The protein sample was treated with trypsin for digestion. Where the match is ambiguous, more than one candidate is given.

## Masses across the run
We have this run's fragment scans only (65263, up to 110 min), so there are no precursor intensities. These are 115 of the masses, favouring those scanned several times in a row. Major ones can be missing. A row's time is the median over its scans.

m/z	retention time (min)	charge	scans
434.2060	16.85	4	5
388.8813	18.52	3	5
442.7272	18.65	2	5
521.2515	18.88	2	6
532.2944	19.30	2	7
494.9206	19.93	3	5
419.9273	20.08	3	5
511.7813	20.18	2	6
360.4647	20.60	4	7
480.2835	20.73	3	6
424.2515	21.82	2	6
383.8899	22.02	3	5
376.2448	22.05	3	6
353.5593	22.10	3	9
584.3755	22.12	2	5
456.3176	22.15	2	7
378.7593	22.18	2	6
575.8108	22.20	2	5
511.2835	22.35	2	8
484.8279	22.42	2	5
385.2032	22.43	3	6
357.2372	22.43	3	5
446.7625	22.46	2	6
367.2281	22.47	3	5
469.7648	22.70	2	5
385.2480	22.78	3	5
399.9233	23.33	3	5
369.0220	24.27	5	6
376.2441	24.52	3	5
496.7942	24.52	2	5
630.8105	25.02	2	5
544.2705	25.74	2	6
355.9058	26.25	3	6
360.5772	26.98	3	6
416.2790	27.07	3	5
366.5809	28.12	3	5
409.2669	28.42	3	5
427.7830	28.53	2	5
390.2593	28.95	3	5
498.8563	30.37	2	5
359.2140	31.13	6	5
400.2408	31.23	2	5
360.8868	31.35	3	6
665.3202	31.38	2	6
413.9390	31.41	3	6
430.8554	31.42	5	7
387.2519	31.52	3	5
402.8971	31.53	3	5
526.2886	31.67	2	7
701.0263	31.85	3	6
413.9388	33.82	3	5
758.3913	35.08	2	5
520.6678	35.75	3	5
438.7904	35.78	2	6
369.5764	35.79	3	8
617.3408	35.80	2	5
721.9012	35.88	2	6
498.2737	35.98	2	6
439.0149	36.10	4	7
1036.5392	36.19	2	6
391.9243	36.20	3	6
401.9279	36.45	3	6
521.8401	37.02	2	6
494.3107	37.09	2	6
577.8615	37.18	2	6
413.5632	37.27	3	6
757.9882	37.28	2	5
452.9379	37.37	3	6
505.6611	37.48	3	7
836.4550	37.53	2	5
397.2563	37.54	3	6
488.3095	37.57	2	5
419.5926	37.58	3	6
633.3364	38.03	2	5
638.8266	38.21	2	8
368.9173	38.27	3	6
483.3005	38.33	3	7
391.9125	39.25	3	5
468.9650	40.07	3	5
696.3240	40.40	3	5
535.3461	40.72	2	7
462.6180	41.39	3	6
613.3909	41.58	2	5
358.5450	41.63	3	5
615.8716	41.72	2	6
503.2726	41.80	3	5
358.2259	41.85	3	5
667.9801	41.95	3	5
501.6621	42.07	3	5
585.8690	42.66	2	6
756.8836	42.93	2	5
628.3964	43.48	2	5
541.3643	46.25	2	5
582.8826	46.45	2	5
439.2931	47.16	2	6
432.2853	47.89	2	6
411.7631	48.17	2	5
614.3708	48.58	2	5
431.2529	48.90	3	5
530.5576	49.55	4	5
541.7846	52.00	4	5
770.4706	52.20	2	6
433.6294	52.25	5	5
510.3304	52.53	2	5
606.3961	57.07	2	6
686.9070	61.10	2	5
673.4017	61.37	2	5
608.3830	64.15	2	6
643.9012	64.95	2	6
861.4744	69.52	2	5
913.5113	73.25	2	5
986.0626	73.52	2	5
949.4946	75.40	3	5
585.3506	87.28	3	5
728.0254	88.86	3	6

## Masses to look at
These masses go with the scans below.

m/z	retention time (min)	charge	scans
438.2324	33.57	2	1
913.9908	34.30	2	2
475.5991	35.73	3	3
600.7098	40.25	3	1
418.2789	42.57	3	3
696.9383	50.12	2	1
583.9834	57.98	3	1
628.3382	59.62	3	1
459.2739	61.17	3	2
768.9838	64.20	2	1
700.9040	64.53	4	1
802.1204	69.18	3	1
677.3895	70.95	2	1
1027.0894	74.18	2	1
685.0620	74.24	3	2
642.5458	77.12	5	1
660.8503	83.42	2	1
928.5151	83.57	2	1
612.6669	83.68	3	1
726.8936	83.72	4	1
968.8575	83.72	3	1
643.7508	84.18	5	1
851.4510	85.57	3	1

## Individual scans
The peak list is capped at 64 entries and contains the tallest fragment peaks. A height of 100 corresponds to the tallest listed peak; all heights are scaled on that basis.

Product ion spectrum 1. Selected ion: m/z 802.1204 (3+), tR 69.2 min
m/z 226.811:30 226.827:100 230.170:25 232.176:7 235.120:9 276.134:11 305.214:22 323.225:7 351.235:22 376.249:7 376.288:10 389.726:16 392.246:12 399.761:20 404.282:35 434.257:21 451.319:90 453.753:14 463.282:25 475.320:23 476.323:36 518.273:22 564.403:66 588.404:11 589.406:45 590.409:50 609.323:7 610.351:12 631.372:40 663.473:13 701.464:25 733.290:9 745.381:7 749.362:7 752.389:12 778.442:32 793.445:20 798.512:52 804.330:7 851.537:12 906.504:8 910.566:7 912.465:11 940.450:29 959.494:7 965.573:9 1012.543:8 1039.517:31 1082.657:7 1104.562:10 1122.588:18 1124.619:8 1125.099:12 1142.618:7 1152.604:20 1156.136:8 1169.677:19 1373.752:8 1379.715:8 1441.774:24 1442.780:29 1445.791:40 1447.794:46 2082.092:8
Ions assigned:
ion	m/z
y1	451.319
y2	564.403
y3	701.464
y3(2+)	351.235
y4	798.512
y4(2+)	399.761
y7	1082.657
y8	1169.677
b1	392.246
b2	463.282
b4	631.372
b5	778.442
b6	906.504
b8	1122.588
b11	1379.715
b8-H2O	1104.562
b15-NH3(2+)	912.465
cleaved tag	305.214
Putative peptide: (+304.21)-SAPAFQESISGINPHLK(+304.21)
Assignment confidence: secure, 99%

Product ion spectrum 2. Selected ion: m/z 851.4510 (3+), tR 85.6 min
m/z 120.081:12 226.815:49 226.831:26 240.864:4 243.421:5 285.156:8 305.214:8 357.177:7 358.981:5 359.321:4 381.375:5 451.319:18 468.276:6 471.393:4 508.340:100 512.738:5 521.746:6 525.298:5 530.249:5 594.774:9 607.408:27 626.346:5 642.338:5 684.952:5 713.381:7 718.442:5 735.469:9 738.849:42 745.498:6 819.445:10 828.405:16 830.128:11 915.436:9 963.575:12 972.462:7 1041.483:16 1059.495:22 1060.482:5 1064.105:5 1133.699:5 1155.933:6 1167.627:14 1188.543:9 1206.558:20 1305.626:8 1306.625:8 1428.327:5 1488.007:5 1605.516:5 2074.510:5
Ions assigned:
ion	m/z
y1	451.319
y2	508.340
y3	607.408
y4	735.469
y6	963.575
b1	468.276
b2	525.298
b3	626.346
b4	713.381
b5	828.405
b6	915.436
b7	972.462
b8	1059.495
b9	1206.558
b10	1305.626
y4-NH3	718.442
b8-H2O	1041.483
b9-H2O	1188.543
int NGL	285.156
int LDQ	357.177
imm. F	120.081
cleaved tag	305.214
b10 13C	1306.625
Putative peptide: (+304.21)-YGTSDSGSFVNGLLDQVGK(+304.21)
Assignment confidence: secure, 99%

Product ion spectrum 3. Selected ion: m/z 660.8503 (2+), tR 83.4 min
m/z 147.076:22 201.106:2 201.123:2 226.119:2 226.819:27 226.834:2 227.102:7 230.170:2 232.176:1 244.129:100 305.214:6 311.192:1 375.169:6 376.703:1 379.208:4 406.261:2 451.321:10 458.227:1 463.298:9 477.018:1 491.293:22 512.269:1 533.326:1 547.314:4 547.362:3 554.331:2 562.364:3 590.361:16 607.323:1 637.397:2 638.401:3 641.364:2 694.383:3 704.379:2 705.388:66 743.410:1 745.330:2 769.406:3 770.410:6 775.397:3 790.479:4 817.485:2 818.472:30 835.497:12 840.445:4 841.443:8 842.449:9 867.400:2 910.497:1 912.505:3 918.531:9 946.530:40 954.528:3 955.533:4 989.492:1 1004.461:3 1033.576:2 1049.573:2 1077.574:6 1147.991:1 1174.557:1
Ions assigned:
ion	m/z
y1	147.076
y2	244.129
y3	375.169
b1	491.293
b2	590.361
b3	705.388
b4	818.472
b5	946.530
b6	1077.574
y2-H2O	226.119
y2-NH3	227.102
a1	463.298
a2	562.364
a4	790.479
a5	918.531
a6	1049.573
cleaved tag	305.214
Putative peptide: (+304.21)-WVDLQMPQ
Assignment confidence: secure, 99%

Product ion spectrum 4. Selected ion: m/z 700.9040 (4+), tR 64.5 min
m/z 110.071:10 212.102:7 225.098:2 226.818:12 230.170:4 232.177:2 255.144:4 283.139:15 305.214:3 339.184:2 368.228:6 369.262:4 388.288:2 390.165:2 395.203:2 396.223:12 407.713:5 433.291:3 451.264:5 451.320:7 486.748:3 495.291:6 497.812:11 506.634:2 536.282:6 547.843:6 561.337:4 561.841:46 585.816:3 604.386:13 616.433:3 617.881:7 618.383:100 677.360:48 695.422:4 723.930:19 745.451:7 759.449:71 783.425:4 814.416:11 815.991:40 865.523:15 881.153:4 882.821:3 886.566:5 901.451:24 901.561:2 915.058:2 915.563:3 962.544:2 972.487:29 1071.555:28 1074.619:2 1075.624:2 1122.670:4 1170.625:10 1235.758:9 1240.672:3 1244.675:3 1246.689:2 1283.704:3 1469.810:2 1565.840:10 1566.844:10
Ions assigned:
ion	m/z
y3	451.264
y5	677.360
y5(2+)	339.184
y6	814.416
y6(2+)	407.713
y7	901.451
y8	972.487
y8(2+)	486.748
y9	1071.555
y9(2+)	536.282
y10	1170.625
y10(2+)	585.816
y11	1283.704
y15	1565.840
y15(2+)	783.425
b1(2+)	369.262
b3(2+)	433.291
b4(2+)	497.812
b5	1122.670
b5(2+)	561.841
b6	1235.758
b6(2+)	618.383
b8(2+)	695.422
b9(2+)	723.930
b10(2+)	759.449
b11(2+)	815.991
b12(2+)	865.523
b13(2+)	915.058
int PGG	212.102
int SH	225.098
int PGGA	283.139
int PEY	390.165
int VASH	395.203
int QIPG	396.223
int PGGALV	495.291
imm. H	110.071
cleaved tag	305.214
b13(2+) 13C	915.563
y15 13C	1566.844
Putative peptide: (+304.21)-K(+304.21)AGEQIPGGALVVASHPEYIR
Assignment confidence: secure, 99%

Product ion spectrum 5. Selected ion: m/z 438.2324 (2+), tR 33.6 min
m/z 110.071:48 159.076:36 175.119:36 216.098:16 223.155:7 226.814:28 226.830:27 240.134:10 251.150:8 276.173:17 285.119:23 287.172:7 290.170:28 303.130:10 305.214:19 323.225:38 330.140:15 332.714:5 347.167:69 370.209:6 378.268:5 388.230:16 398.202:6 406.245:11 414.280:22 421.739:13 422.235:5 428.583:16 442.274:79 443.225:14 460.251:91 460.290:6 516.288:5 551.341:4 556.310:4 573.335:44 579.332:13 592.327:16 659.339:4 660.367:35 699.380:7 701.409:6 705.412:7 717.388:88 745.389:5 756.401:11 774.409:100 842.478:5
Ions assigned:
ion	m/z
y1	175.119
y3	347.167
y4	460.251
y5	573.335
y5(2+)	287.172
y6	660.367
y7	717.388
y8	774.409
b2	159.076
b3	216.098
b4	303.130
y3-NH3	330.140
y4-NH3	443.225
y5-NH3	556.310
y7-H2O	699.380
y8-H2O	756.401
b4-H2O	285.119
b5-H2O	398.202
Putative peptide: TGGSLLGDR
Assignment confidence: secure, 99%

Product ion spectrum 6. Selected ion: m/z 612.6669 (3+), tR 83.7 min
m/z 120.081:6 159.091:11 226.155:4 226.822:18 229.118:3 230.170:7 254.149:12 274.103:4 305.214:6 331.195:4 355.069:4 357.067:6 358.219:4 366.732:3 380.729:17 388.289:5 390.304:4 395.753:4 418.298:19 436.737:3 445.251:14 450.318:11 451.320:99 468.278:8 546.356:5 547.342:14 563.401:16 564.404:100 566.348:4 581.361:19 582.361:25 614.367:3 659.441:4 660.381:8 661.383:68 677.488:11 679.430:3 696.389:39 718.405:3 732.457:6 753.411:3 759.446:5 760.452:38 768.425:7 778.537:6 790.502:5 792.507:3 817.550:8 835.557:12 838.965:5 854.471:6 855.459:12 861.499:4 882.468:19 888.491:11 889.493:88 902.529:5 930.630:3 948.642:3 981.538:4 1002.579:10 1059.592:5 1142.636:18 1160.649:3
Ions assigned:
ion	m/z
y1	451.320
y2	582.361
y4	768.425
y5	855.459
b1	468.278
b2	581.361
b3	696.389
b4	882.468
b5	981.538
a4	854.471
int SGE	274.103
imm. W	159.091
cleaved tag	305.214
Putative peptide: (+304.21)-YLDWVSGEMK(+304.21)
Assignment confidence: secure, 99%
Probable second peptide in the scan: (+304.21)-LENVEIGTILK(+304.21)/3 at m/z 613.05, with b2 547.342, y2 564.404, b3 661.383, y3 677.488, b4 760.452, y4 778.537, y5 835.557, b5 889.493, y6 948.642, b6 1002.579, b8 1160.649

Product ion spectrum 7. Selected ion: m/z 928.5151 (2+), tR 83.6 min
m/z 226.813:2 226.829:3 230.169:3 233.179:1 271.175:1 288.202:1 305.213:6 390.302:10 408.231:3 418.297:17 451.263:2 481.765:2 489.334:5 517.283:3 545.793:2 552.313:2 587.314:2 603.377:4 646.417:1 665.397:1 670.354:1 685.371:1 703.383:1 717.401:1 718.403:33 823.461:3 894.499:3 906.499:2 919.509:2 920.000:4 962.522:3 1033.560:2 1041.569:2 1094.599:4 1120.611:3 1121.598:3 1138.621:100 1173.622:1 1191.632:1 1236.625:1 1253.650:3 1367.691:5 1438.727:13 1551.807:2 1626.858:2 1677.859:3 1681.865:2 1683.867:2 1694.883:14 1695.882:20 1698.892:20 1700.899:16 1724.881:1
Ions assigned:
ion	m/z
y2	288.202
y3	451.263
y4	552.313
y5	665.397
y7	823.461
y8	894.499
y9	1041.569
y10	1138.621
y11	1253.650
y12	1367.691
y13	1438.727
b1	418.297
b2	489.334
b3	603.377
b4	718.403
b6	962.522
b7	1033.560
b9	1191.632
y2-NH3	271.175
y10-H2O	1120.611
y10-NH3	1121.598
y11-NH3	1236.625
b9-H2O	1173.622
b12-NH3	1551.807
a1	390.302
precursor-H2O(2+)	919.509
precursor-NH3(2+)	920.000
int PFAGTL	587.314
cleaved tag	305.213
Putative peptide: (+304.21)-IANDPFAGTLTYIR
Assignment confidence: secure, 99%

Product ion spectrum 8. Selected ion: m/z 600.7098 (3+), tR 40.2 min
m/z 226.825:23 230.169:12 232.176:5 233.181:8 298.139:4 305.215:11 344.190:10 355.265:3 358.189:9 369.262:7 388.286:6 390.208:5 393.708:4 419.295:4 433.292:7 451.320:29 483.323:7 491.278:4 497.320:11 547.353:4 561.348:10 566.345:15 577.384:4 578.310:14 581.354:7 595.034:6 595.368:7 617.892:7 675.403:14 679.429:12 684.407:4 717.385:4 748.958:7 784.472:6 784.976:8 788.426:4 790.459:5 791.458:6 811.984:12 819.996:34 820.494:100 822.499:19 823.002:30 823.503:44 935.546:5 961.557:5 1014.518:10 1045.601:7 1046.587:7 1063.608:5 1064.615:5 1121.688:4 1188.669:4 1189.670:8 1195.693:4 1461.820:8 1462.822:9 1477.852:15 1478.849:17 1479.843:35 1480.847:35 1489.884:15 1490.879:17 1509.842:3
Ions assigned:
ion	m/z
y1	451.320
y2	566.345
y3	679.429
y5	935.546
y6	1063.608
b1(2+)	369.262
b2(2+)	433.292
b3(2+)	497.320
b4	1121.688
b4(2+)	561.348
b5(2+)	617.892
b6(2+)	675.403
y4-NH3	790.459
y6-H2O	1045.601
y6-NH3	1046.587
precursor-NH3(3+)	595.034
cleaved tag	305.215
precursor-NH3(3+) 13C	595.368
y6 13C	1064.615
Putative peptide: (+304.21)-K(+304.21)QQQLDK(+304.21)
Assignment confidence: secure, 99%

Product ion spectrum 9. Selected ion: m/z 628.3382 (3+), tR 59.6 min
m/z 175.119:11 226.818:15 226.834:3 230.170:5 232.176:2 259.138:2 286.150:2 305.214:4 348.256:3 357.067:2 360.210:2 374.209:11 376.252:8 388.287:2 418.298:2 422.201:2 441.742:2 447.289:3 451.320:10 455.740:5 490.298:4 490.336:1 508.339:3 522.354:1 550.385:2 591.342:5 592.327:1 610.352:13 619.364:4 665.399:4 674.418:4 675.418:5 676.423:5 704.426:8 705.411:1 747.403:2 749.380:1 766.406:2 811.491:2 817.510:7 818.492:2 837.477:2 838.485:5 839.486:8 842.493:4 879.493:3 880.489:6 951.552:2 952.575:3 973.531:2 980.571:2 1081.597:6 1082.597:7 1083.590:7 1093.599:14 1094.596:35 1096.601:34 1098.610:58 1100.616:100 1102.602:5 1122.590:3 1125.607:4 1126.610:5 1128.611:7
Ions assigned:
ion	m/z
y1	451.320
y2	550.385
y4	842.493
y5	973.531
b1	376.252
b2	447.289
b3	610.352
b4	747.403
b4(2+)	374.209
b5(2+)	455.740
a1	348.256
cleaved tag	305.214
Putative peptide: (+304.21)-AAYHYMYEVK(+304.21)
Assignment confidence: probable, 90%
Probable second peptide in the scan: (+304.21)-ATNLLYTR/2 at m/z 628.37, with y1 175.119, b3 591.342, y5 665.399, b4 704.426, b5 817.510, y7 880.489, b6 980.571

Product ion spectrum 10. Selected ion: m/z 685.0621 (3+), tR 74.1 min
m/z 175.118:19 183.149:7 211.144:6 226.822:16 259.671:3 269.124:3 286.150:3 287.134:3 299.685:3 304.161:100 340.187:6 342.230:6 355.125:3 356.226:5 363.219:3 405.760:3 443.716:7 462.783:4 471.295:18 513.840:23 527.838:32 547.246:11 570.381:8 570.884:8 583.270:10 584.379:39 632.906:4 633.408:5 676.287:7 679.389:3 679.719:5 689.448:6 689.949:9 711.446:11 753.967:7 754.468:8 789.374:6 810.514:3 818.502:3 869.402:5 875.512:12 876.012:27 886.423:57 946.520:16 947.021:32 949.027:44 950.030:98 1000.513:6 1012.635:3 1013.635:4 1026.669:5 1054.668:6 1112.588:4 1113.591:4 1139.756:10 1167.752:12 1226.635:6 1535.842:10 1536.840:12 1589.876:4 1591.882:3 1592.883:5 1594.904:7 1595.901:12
Ions assigned:
ion	m/z
y1	175.118
y2	304.161
y4	547.246
y5	676.287
y6	789.374
y7	886.423
y7(2+)	443.716
y9	1112.588
y10	1226.635
y13	1535.842
b2(2+)	259.671
b6(2+)	471.295
b7	1054.668
b7(2+)	527.838
b8	1167.752
b8(2+)	584.379
b9(2+)	632.906
b10(2+)	689.448
b11(2+)	753.967
b13(2+)	875.512
y2-H2O	286.150
y2-NH3	287.134
y7-NH3	869.402
b3-NH3(2+)	299.685
b4-NH3	711.446
b4-NH3(2+)	356.226
b5-NH3	810.514
b5-NH3(2+)	405.760
b6-NH3(2+)	462.783
a7	1026.669
a8	1139.756
precursor-NH3(3+)	679.389
int PI-CO	183.149
int PI	211.144
int PLE	340.187
int PLEQD	583.270
b9(2+) 13C	633.408
precursor-NH3(3+) 13C	679.719
b10(2+) 13C	689.949
b11(2+) 13C	754.468
y9 13C	1113.591
y13 13C	1536.840
Putative peptide: (+304.21)-GRPIVNLLPLEQDER
Assignment confidence: secure, 99%

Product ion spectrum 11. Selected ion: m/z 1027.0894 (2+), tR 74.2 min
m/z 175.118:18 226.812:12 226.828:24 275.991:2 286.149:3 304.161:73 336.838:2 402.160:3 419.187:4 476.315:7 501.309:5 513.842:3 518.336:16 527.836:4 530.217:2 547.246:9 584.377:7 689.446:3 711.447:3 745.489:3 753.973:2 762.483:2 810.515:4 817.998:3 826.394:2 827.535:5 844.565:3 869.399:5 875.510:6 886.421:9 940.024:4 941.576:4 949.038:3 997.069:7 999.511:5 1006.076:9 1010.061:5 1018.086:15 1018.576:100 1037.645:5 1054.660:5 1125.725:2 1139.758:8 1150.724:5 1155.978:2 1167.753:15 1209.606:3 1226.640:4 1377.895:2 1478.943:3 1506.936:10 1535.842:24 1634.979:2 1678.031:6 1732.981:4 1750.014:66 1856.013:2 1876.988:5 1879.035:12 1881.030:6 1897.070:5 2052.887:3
Same neutral mass as scan 10, at another charge and at about the same time. Shared peaks include scan 10's b11(2+), b13(2+), y1, y2, y4, y7, y10 and y13.
Ions assigned:
ion	m/z
y1	175.118
y2	304.161
y3	419.187
y4	547.246
y7	886.421
y8	999.511
y10	1226.640
y13	1535.842
b2	518.336
b5	827.535
b6	941.576
b7	1054.660
b7(2+)	527.836
b8	1167.753
b8(2+)	584.377
b10	1377.895
b10(2+)	689.446
b11	1506.936
b11(2+)	753.973
b12	1634.979
b12(2+)	817.998
b13	1750.014
b13(2+)	875.510
b14	1879.035
b14(2+)	940.024
y2-H2O	286.149
y3-NH3	402.160
y4-NH3	530.217
y7-NH3	869.399
y10-NH3	1209.606
b2-NH3	501.309
b4-NH3	711.447
b5-NH3	810.515
b7-NH3	1037.645
b8-NH3	1150.724
b13-NH3	1732.981
a8	1139.758
a11	1478.943
precursor-H2O(2+)	1018.086
precursor-NH3(2+)	1018.576
Putative peptide: (+304.21)-GRPIVNLLPLEQDER
Assignment confidence: secure, 99%

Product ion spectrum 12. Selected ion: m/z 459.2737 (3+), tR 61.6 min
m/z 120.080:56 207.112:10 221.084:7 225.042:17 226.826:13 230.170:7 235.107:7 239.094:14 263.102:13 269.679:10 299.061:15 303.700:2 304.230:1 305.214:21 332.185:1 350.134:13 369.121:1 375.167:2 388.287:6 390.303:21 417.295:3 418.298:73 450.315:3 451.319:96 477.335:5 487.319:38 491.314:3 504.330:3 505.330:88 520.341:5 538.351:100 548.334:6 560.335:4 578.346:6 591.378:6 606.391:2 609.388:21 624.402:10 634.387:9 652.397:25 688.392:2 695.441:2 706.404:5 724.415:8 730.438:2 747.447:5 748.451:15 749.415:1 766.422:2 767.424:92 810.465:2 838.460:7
Ions assigned:
ion	m/z
y1	451.319
y2	538.351
y2(2+)	269.679
y3	609.388
y4	724.415
b1	418.298
b2	505.330
b3	652.397
b4	767.424
b5	838.460
y2-H2O	520.341
y3-H2O	591.378
y4-H2O	706.404
b2-H2O	487.319
b3-H2O	634.387
b4-H2O	749.415
a1	390.303
a2	477.335
a3	624.402
a5	810.465
int SF-CO	207.112
int SF	235.107
int FD	263.102
int SFD	350.134
imm. F	120.080
cleaved tag	305.214
Putative peptide: (+304.21)-ISFDASK(+304.21)
Assignment confidence: secure, 99%

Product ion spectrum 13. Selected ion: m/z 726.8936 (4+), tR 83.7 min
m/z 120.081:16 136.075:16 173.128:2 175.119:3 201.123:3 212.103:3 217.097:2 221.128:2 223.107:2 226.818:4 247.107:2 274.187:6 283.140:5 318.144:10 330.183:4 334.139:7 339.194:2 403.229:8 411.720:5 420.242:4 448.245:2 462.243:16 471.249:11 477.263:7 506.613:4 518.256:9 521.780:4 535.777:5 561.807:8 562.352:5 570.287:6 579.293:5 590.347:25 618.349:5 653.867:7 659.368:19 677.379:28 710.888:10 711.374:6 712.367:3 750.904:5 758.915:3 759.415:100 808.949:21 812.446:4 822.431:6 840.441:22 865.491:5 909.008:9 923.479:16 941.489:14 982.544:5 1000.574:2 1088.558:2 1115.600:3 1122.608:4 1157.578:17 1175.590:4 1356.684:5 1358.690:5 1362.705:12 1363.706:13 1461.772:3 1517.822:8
Ions assigned:
ion	m/z
y1	175.119
y2	274.187
y3	403.229
y4	518.256
y7	1122.608
y7(2+)	561.807
y8(2+)	618.349
y9(2+)	653.867
y10(2+)	710.888
y11	1517.822
y11(2+)	759.415
y11(3+)	506.613
y12(2+)	808.949
y13(2+)	865.491
y14(2+)	909.008
y15(2+)	982.544
b1	420.242
b2	477.263
b3	590.347
b4	677.379
b5	840.441
b6	941.489
b7	1088.558
b8	1175.590
y11-NH3(2+)	750.904
b4-H2O	659.368
b5-H2O	822.431
b6-H2O	923.479
b8-H2O	1157.578
a3	562.352
a5	812.446
int IS-CO	173.128
int IS	201.123
int PN	212.103
int PNA	283.140
imm. F	120.081
imm. Y	136.075
Putative peptide: (+304.21)-DGISYTFSIVPNALGK(+304.21)DDEVR
Assignment confidence: secure, 99%

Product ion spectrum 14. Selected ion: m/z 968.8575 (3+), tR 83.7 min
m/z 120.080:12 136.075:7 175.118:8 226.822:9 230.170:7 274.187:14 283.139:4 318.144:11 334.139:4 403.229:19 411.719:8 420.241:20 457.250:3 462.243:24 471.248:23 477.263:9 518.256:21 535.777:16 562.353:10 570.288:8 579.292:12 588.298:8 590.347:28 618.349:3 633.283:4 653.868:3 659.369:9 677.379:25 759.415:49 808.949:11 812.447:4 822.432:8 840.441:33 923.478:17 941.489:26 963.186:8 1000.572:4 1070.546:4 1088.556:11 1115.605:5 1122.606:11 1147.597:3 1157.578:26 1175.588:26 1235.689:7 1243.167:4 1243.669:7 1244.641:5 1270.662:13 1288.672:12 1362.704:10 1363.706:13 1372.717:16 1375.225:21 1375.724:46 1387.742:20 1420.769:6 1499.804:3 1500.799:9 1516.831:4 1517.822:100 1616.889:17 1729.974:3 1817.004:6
Same neutral mass as scan 13, at another charge and at about the same time. The peaks in common include that scan's y3, y4, y7, y8(2+), y9(2+), y11, y11(2+) and y12(2+).
Ions assigned:
ion	m/z
y1	175.118
y2	274.187
y3	403.229
y4	518.256
y5	633.283
y7	1122.606
y8	1235.689
y8(2+)	618.349
y9(2+)	653.868
y10	1420.769
y11	1517.822
y11(2+)	759.415
y12	1616.889
y12(2+)	808.949
y13	1729.974
y14	1817.004
y20(2+)	1243.167
b1	420.241
b2	477.263
b3	590.347
b4	677.379
b5	840.441
b6	941.489
b7	1088.556
b8	1175.588
b9	1288.672
b10	1387.742
y11-H2O	1499.804
y11-NH3	1500.799
b4-H2O	659.369
b5-H2O	822.432
b6-H2O	923.478
b7-H2O	1070.546
b8-H2O	1157.578
b9-H2O	1270.662
a3	562.353
a5	812.447
a8	1147.597
precursor-NH3(3+)	963.186
int PNA	283.139
imm. F	120.080
imm. Y	136.075
y20(2+) 13C	1243.669
Putative peptide: (+304.21)-DGISYTFSIVPNALGK(+304.21)DDEVR
Assignment confidence: secure, 99%

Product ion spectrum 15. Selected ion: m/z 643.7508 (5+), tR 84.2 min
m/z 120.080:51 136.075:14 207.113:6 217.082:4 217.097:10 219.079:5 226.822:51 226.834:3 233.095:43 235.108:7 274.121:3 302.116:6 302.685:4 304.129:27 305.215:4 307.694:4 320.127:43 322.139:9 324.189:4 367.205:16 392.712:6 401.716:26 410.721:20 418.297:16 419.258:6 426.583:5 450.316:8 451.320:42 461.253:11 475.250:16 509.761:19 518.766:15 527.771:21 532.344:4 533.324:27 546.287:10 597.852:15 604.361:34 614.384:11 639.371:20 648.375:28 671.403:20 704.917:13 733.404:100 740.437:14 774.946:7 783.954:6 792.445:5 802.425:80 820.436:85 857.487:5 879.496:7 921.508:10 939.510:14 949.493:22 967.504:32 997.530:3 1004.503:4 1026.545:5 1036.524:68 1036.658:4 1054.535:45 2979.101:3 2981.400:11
Ions assigned:
ion	m/z
y1	451.320
y2	614.384
y2(2+)	307.694
y3	671.403
y6	1004.503
b1	419.258
b2	532.344
b5(2+)	597.852
b6(2+)	648.375
b7(2+)	704.917
b8(2+)	740.437
b9(2+)	783.954
b10(2+)	857.487
b11(2+)	921.508
b6-H2O(2+)	639.371
b9-H2O(2+)	774.946
imm. F	120.080
imm. Y	136.075
cleaved tag	305.215
Putative peptide: (+304.21)-NLDDK(+304.21)TIASFQQQLSDMGYK(+304.21)
Assignment confidence: secure, 99%

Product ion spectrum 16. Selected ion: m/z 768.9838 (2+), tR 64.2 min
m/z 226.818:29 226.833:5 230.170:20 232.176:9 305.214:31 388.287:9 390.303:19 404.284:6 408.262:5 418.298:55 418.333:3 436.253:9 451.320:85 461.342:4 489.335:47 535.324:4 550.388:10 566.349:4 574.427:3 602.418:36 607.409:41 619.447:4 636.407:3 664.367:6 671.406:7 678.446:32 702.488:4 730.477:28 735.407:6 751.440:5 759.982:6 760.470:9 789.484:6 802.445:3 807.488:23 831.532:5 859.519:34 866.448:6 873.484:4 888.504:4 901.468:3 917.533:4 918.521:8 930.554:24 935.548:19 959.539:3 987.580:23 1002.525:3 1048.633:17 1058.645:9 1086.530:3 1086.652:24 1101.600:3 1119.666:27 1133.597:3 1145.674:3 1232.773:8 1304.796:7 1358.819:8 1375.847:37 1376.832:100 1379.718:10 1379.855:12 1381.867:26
Ions assigned:
ion	m/z
y1	451.320
y2	550.388
y3	607.409
y4	678.446
y5	807.488
y6	935.548
y7	1048.633
y8	1119.666
b1	418.298
b2	489.335
b3	602.418
b4	730.477
b5	859.519
b6	930.554
b7	987.580
b8	1086.652
y5-H2O	789.484
y6-H2O	917.533
y6-NH3	918.521
a1	390.303
a2	461.342
a3	574.427
a8	1058.645
precursor-H2O(2+)	759.982
precursor-NH3(2+)	760.470
cleaved tag	305.214
Putative peptide: (+304.21)-LALQEAGVK(+304.21)
Assignment confidence: secure, 99%
Probable second peptide in the scan: (+304.21)-MVEAMGYK(+304.21)/2 at m/z 768.92, with b2 535.324, b3 664.367, y3 671.406, b4 735.407, y4 802.445, b5 866.448, y5 873.484, y6 1002.525, b7 1086.530, y7 1101.600

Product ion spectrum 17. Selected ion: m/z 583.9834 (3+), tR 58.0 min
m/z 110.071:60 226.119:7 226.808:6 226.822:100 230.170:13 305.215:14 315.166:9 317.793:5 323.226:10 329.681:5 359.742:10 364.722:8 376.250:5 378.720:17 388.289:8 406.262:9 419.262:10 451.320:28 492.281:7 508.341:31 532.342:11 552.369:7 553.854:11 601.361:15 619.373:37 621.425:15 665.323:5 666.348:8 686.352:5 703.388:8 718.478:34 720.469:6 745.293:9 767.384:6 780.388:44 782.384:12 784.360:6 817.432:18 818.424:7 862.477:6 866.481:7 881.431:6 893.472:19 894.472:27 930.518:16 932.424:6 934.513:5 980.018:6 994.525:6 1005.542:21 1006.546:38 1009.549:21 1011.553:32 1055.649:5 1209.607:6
Ions assigned:
ion	m/z
y6	767.384
y7	881.431
y11(2+)	666.348
b1	419.262
b2	532.342
b3	619.373
b4(2+)	378.720
b6(2+)	492.281
y6-CH4SO	703.388
y7-CH4SO	817.432
y8-CH4SO	930.518
b3-H2O	601.361
imm. H	110.071
cleaved tag	305.215
Putative peptide: (+304.21)-NLSHLNFQM(+15.99)AVR
Assignment confidence: secure, 99%
Probable second peptide in the scan: (+304.21)-TMENLHPLGK(+304.21)/3 at m/z 583.34, with y1 451.320, y2 508.341, y3 621.425, y4 718.478, b4 780.388, b5 893.472

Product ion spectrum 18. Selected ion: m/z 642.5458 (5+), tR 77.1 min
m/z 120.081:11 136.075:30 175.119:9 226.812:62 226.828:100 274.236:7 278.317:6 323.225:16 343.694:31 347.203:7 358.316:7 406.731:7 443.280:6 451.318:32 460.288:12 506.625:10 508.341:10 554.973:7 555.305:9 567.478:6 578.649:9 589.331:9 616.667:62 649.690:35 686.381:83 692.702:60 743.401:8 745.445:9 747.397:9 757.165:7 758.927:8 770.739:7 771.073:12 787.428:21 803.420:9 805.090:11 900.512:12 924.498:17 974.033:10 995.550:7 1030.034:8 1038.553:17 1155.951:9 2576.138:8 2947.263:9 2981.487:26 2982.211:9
Ions assigned: none
Putative peptide: unknown

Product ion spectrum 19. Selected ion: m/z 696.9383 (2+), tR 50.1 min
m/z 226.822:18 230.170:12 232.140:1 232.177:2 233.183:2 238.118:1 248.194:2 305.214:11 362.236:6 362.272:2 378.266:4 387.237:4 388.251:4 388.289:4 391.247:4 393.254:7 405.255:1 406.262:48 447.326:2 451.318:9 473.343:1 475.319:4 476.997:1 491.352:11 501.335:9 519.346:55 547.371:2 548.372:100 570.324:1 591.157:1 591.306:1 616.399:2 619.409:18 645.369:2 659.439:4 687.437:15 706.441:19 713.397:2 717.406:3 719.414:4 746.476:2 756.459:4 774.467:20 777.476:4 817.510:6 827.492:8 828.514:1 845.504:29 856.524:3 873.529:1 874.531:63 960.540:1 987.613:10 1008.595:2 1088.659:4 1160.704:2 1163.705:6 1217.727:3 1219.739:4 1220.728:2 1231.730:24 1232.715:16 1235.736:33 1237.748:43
Ions assigned:
ion	m/z
y1	451.318
y2	548.372
y3	619.409
y4	706.441
y5	777.476
y6	874.531
y7	987.613
b1	406.262
b2	519.346
b3	616.399
b4	687.437
b5	774.467
b6	845.504
y6-H2O	856.524
b2-H2O	501.335
b5-H2O	756.459
b6-H2O	827.492
a1	378.266
a2	491.352
a4	659.439
a5	746.476
a6	817.510
cleaved tag	305.214
Putative peptide: (+304.21)-TLPASAPK(+304.21)
Assignment confidence: secure, 99%

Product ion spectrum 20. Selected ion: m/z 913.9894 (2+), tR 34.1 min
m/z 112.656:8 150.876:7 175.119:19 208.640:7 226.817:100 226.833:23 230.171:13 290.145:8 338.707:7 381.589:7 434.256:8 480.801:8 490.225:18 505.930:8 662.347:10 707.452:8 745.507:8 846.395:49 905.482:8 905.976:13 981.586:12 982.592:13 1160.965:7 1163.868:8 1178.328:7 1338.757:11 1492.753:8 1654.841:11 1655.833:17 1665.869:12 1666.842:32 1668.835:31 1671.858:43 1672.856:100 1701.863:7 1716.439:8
Ions assigned:
ion	m/z
y1	175.119
y2	290.145
y4	490.225
y8	846.395
b1	434.256
b3	981.586
precursor-NH3(2+)	905.482
precursor-NH3(2+) 13C	905.976
b3 13C	982.592
Putative peptide: (+304.21)-EK(+304.21)DGAVEAEDR
Assignment confidence: secure, 99%

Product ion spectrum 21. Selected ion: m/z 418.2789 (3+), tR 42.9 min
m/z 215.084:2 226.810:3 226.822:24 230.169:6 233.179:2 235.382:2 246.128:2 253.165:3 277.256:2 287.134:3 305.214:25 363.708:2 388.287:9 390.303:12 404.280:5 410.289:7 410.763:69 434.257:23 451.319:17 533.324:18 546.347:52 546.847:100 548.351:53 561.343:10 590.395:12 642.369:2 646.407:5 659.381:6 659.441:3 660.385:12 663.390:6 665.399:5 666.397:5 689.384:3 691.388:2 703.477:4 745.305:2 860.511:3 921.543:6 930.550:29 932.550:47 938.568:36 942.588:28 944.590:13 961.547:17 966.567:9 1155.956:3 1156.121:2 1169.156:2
Ions assigned: none
Putative peptide: no peptide assigned

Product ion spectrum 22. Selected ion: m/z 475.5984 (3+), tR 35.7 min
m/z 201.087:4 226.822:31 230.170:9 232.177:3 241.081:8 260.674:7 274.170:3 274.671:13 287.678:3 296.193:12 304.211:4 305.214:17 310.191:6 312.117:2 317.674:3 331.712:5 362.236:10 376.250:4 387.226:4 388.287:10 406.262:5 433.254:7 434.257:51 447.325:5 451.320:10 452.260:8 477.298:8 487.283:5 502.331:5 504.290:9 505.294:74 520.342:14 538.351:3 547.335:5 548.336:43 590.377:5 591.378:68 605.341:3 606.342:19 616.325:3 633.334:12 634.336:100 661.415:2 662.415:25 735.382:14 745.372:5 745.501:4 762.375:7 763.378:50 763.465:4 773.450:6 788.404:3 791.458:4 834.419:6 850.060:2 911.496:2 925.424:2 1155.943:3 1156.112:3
Ions assigned:
ion	m/z
y1	451.320
y2	520.342
y2(2+)	260.674
y3	591.378
y3(2+)	296.193
y4	662.415
y4(2+)	331.712
y5	791.458
b1	434.257
b2	505.294
b3	634.336
b4	763.378
b5	834.419
y2-H2O	502.331
y3-NH3(2+)	287.678
y5-H2O	773.450
y5-H2O(2+)	387.226
b2-H2O	487.283
b3-H2O	616.325
b4-H2O	745.372
a1	406.262
a2	477.298
a3	606.342
a4	735.382
int AE	201.087
cleaved tag	305.214
Putative peptide: (+304.21)-EAEEAAS(-18.01)K(+304.21)
Assignment confidence: probable, 90%

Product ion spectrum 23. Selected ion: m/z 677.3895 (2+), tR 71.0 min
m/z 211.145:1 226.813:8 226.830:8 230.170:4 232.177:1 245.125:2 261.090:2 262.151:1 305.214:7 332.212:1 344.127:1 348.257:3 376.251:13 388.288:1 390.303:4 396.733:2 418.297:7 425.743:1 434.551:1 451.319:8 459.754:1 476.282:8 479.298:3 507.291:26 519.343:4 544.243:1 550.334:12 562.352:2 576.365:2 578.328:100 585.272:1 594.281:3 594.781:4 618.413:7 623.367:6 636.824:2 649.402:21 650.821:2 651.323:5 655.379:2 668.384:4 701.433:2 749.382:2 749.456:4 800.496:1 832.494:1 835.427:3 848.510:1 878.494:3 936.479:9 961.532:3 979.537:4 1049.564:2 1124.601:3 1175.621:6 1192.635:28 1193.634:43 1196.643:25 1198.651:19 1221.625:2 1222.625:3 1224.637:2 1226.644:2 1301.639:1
Ions assigned:
ion	m/z
y2	262.151
y4	476.282
y7	835.427
y8	936.479
b1	418.297
b2	519.343
b3	618.413
b4	749.456
b5	878.494
b6	979.537
y2-NH3	245.125
b6-H2O	961.532
a1	390.303
precursor-H2O(2+)	668.384
cleaved tag	305.214
Putative peptide: (+304.21)-ITVMETLSR
Assignment confidence: probable, 90%

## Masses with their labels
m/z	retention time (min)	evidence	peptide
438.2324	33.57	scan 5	TGGSLLGDR
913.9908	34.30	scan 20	(+304.21)-EK(+304.21)DGAVEAEDR
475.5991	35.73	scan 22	(+304.21)-EAEEAAS(-18.01)K(+304.21)
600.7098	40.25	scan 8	(+304.21)-K(+304.21)QQQLDK(+304.21)
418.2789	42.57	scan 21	unassigned
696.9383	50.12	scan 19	(+304.21)-TLPASAPK(+304.21)
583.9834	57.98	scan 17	(+304.21)-NLSHLNFQM(+15.99)AVR
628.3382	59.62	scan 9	(+304.21)-AAYHYMYEVK(+304.21)
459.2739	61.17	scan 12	(+304.21)-ISFDASK(+304.21)
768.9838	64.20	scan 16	(+304.21)-LALQEAGVK(+304.21)
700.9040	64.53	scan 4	(+304.21)-K(+304.21)AGEQIPGGALVVASHPEYIR
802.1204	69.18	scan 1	(+304.21)-SAPAFQESISGINPHLK(+304.21)
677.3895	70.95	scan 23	(+304.21)-ITVMETLSR
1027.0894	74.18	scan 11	(+304.21)-GRPIVNLLPLEQDER
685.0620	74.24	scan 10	(+304.21)-GRPIVNLLPLEQDER
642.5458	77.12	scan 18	unassigned
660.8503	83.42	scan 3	(+304.21)-WVDLQMPQ
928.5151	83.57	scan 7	(+304.21)-IANDPFAGTLTYIR
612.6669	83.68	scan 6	(+304.21)-YLDWVSGEMK(+304.21)
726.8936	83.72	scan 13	(+304.21)-DGISYTFSIVPNALGK(+304.21)DDEVR
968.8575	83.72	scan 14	(+304.21)-DGISYTFSIVPNALGK(+304.21)DDEVR
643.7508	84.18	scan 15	(+304.21)-NLDDK(+304.21)TIASFQQQLSDMGYK(+304.21)
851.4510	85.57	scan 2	(+304.21)-YGTSDSGSFVNGLLDQVGK(+304.21)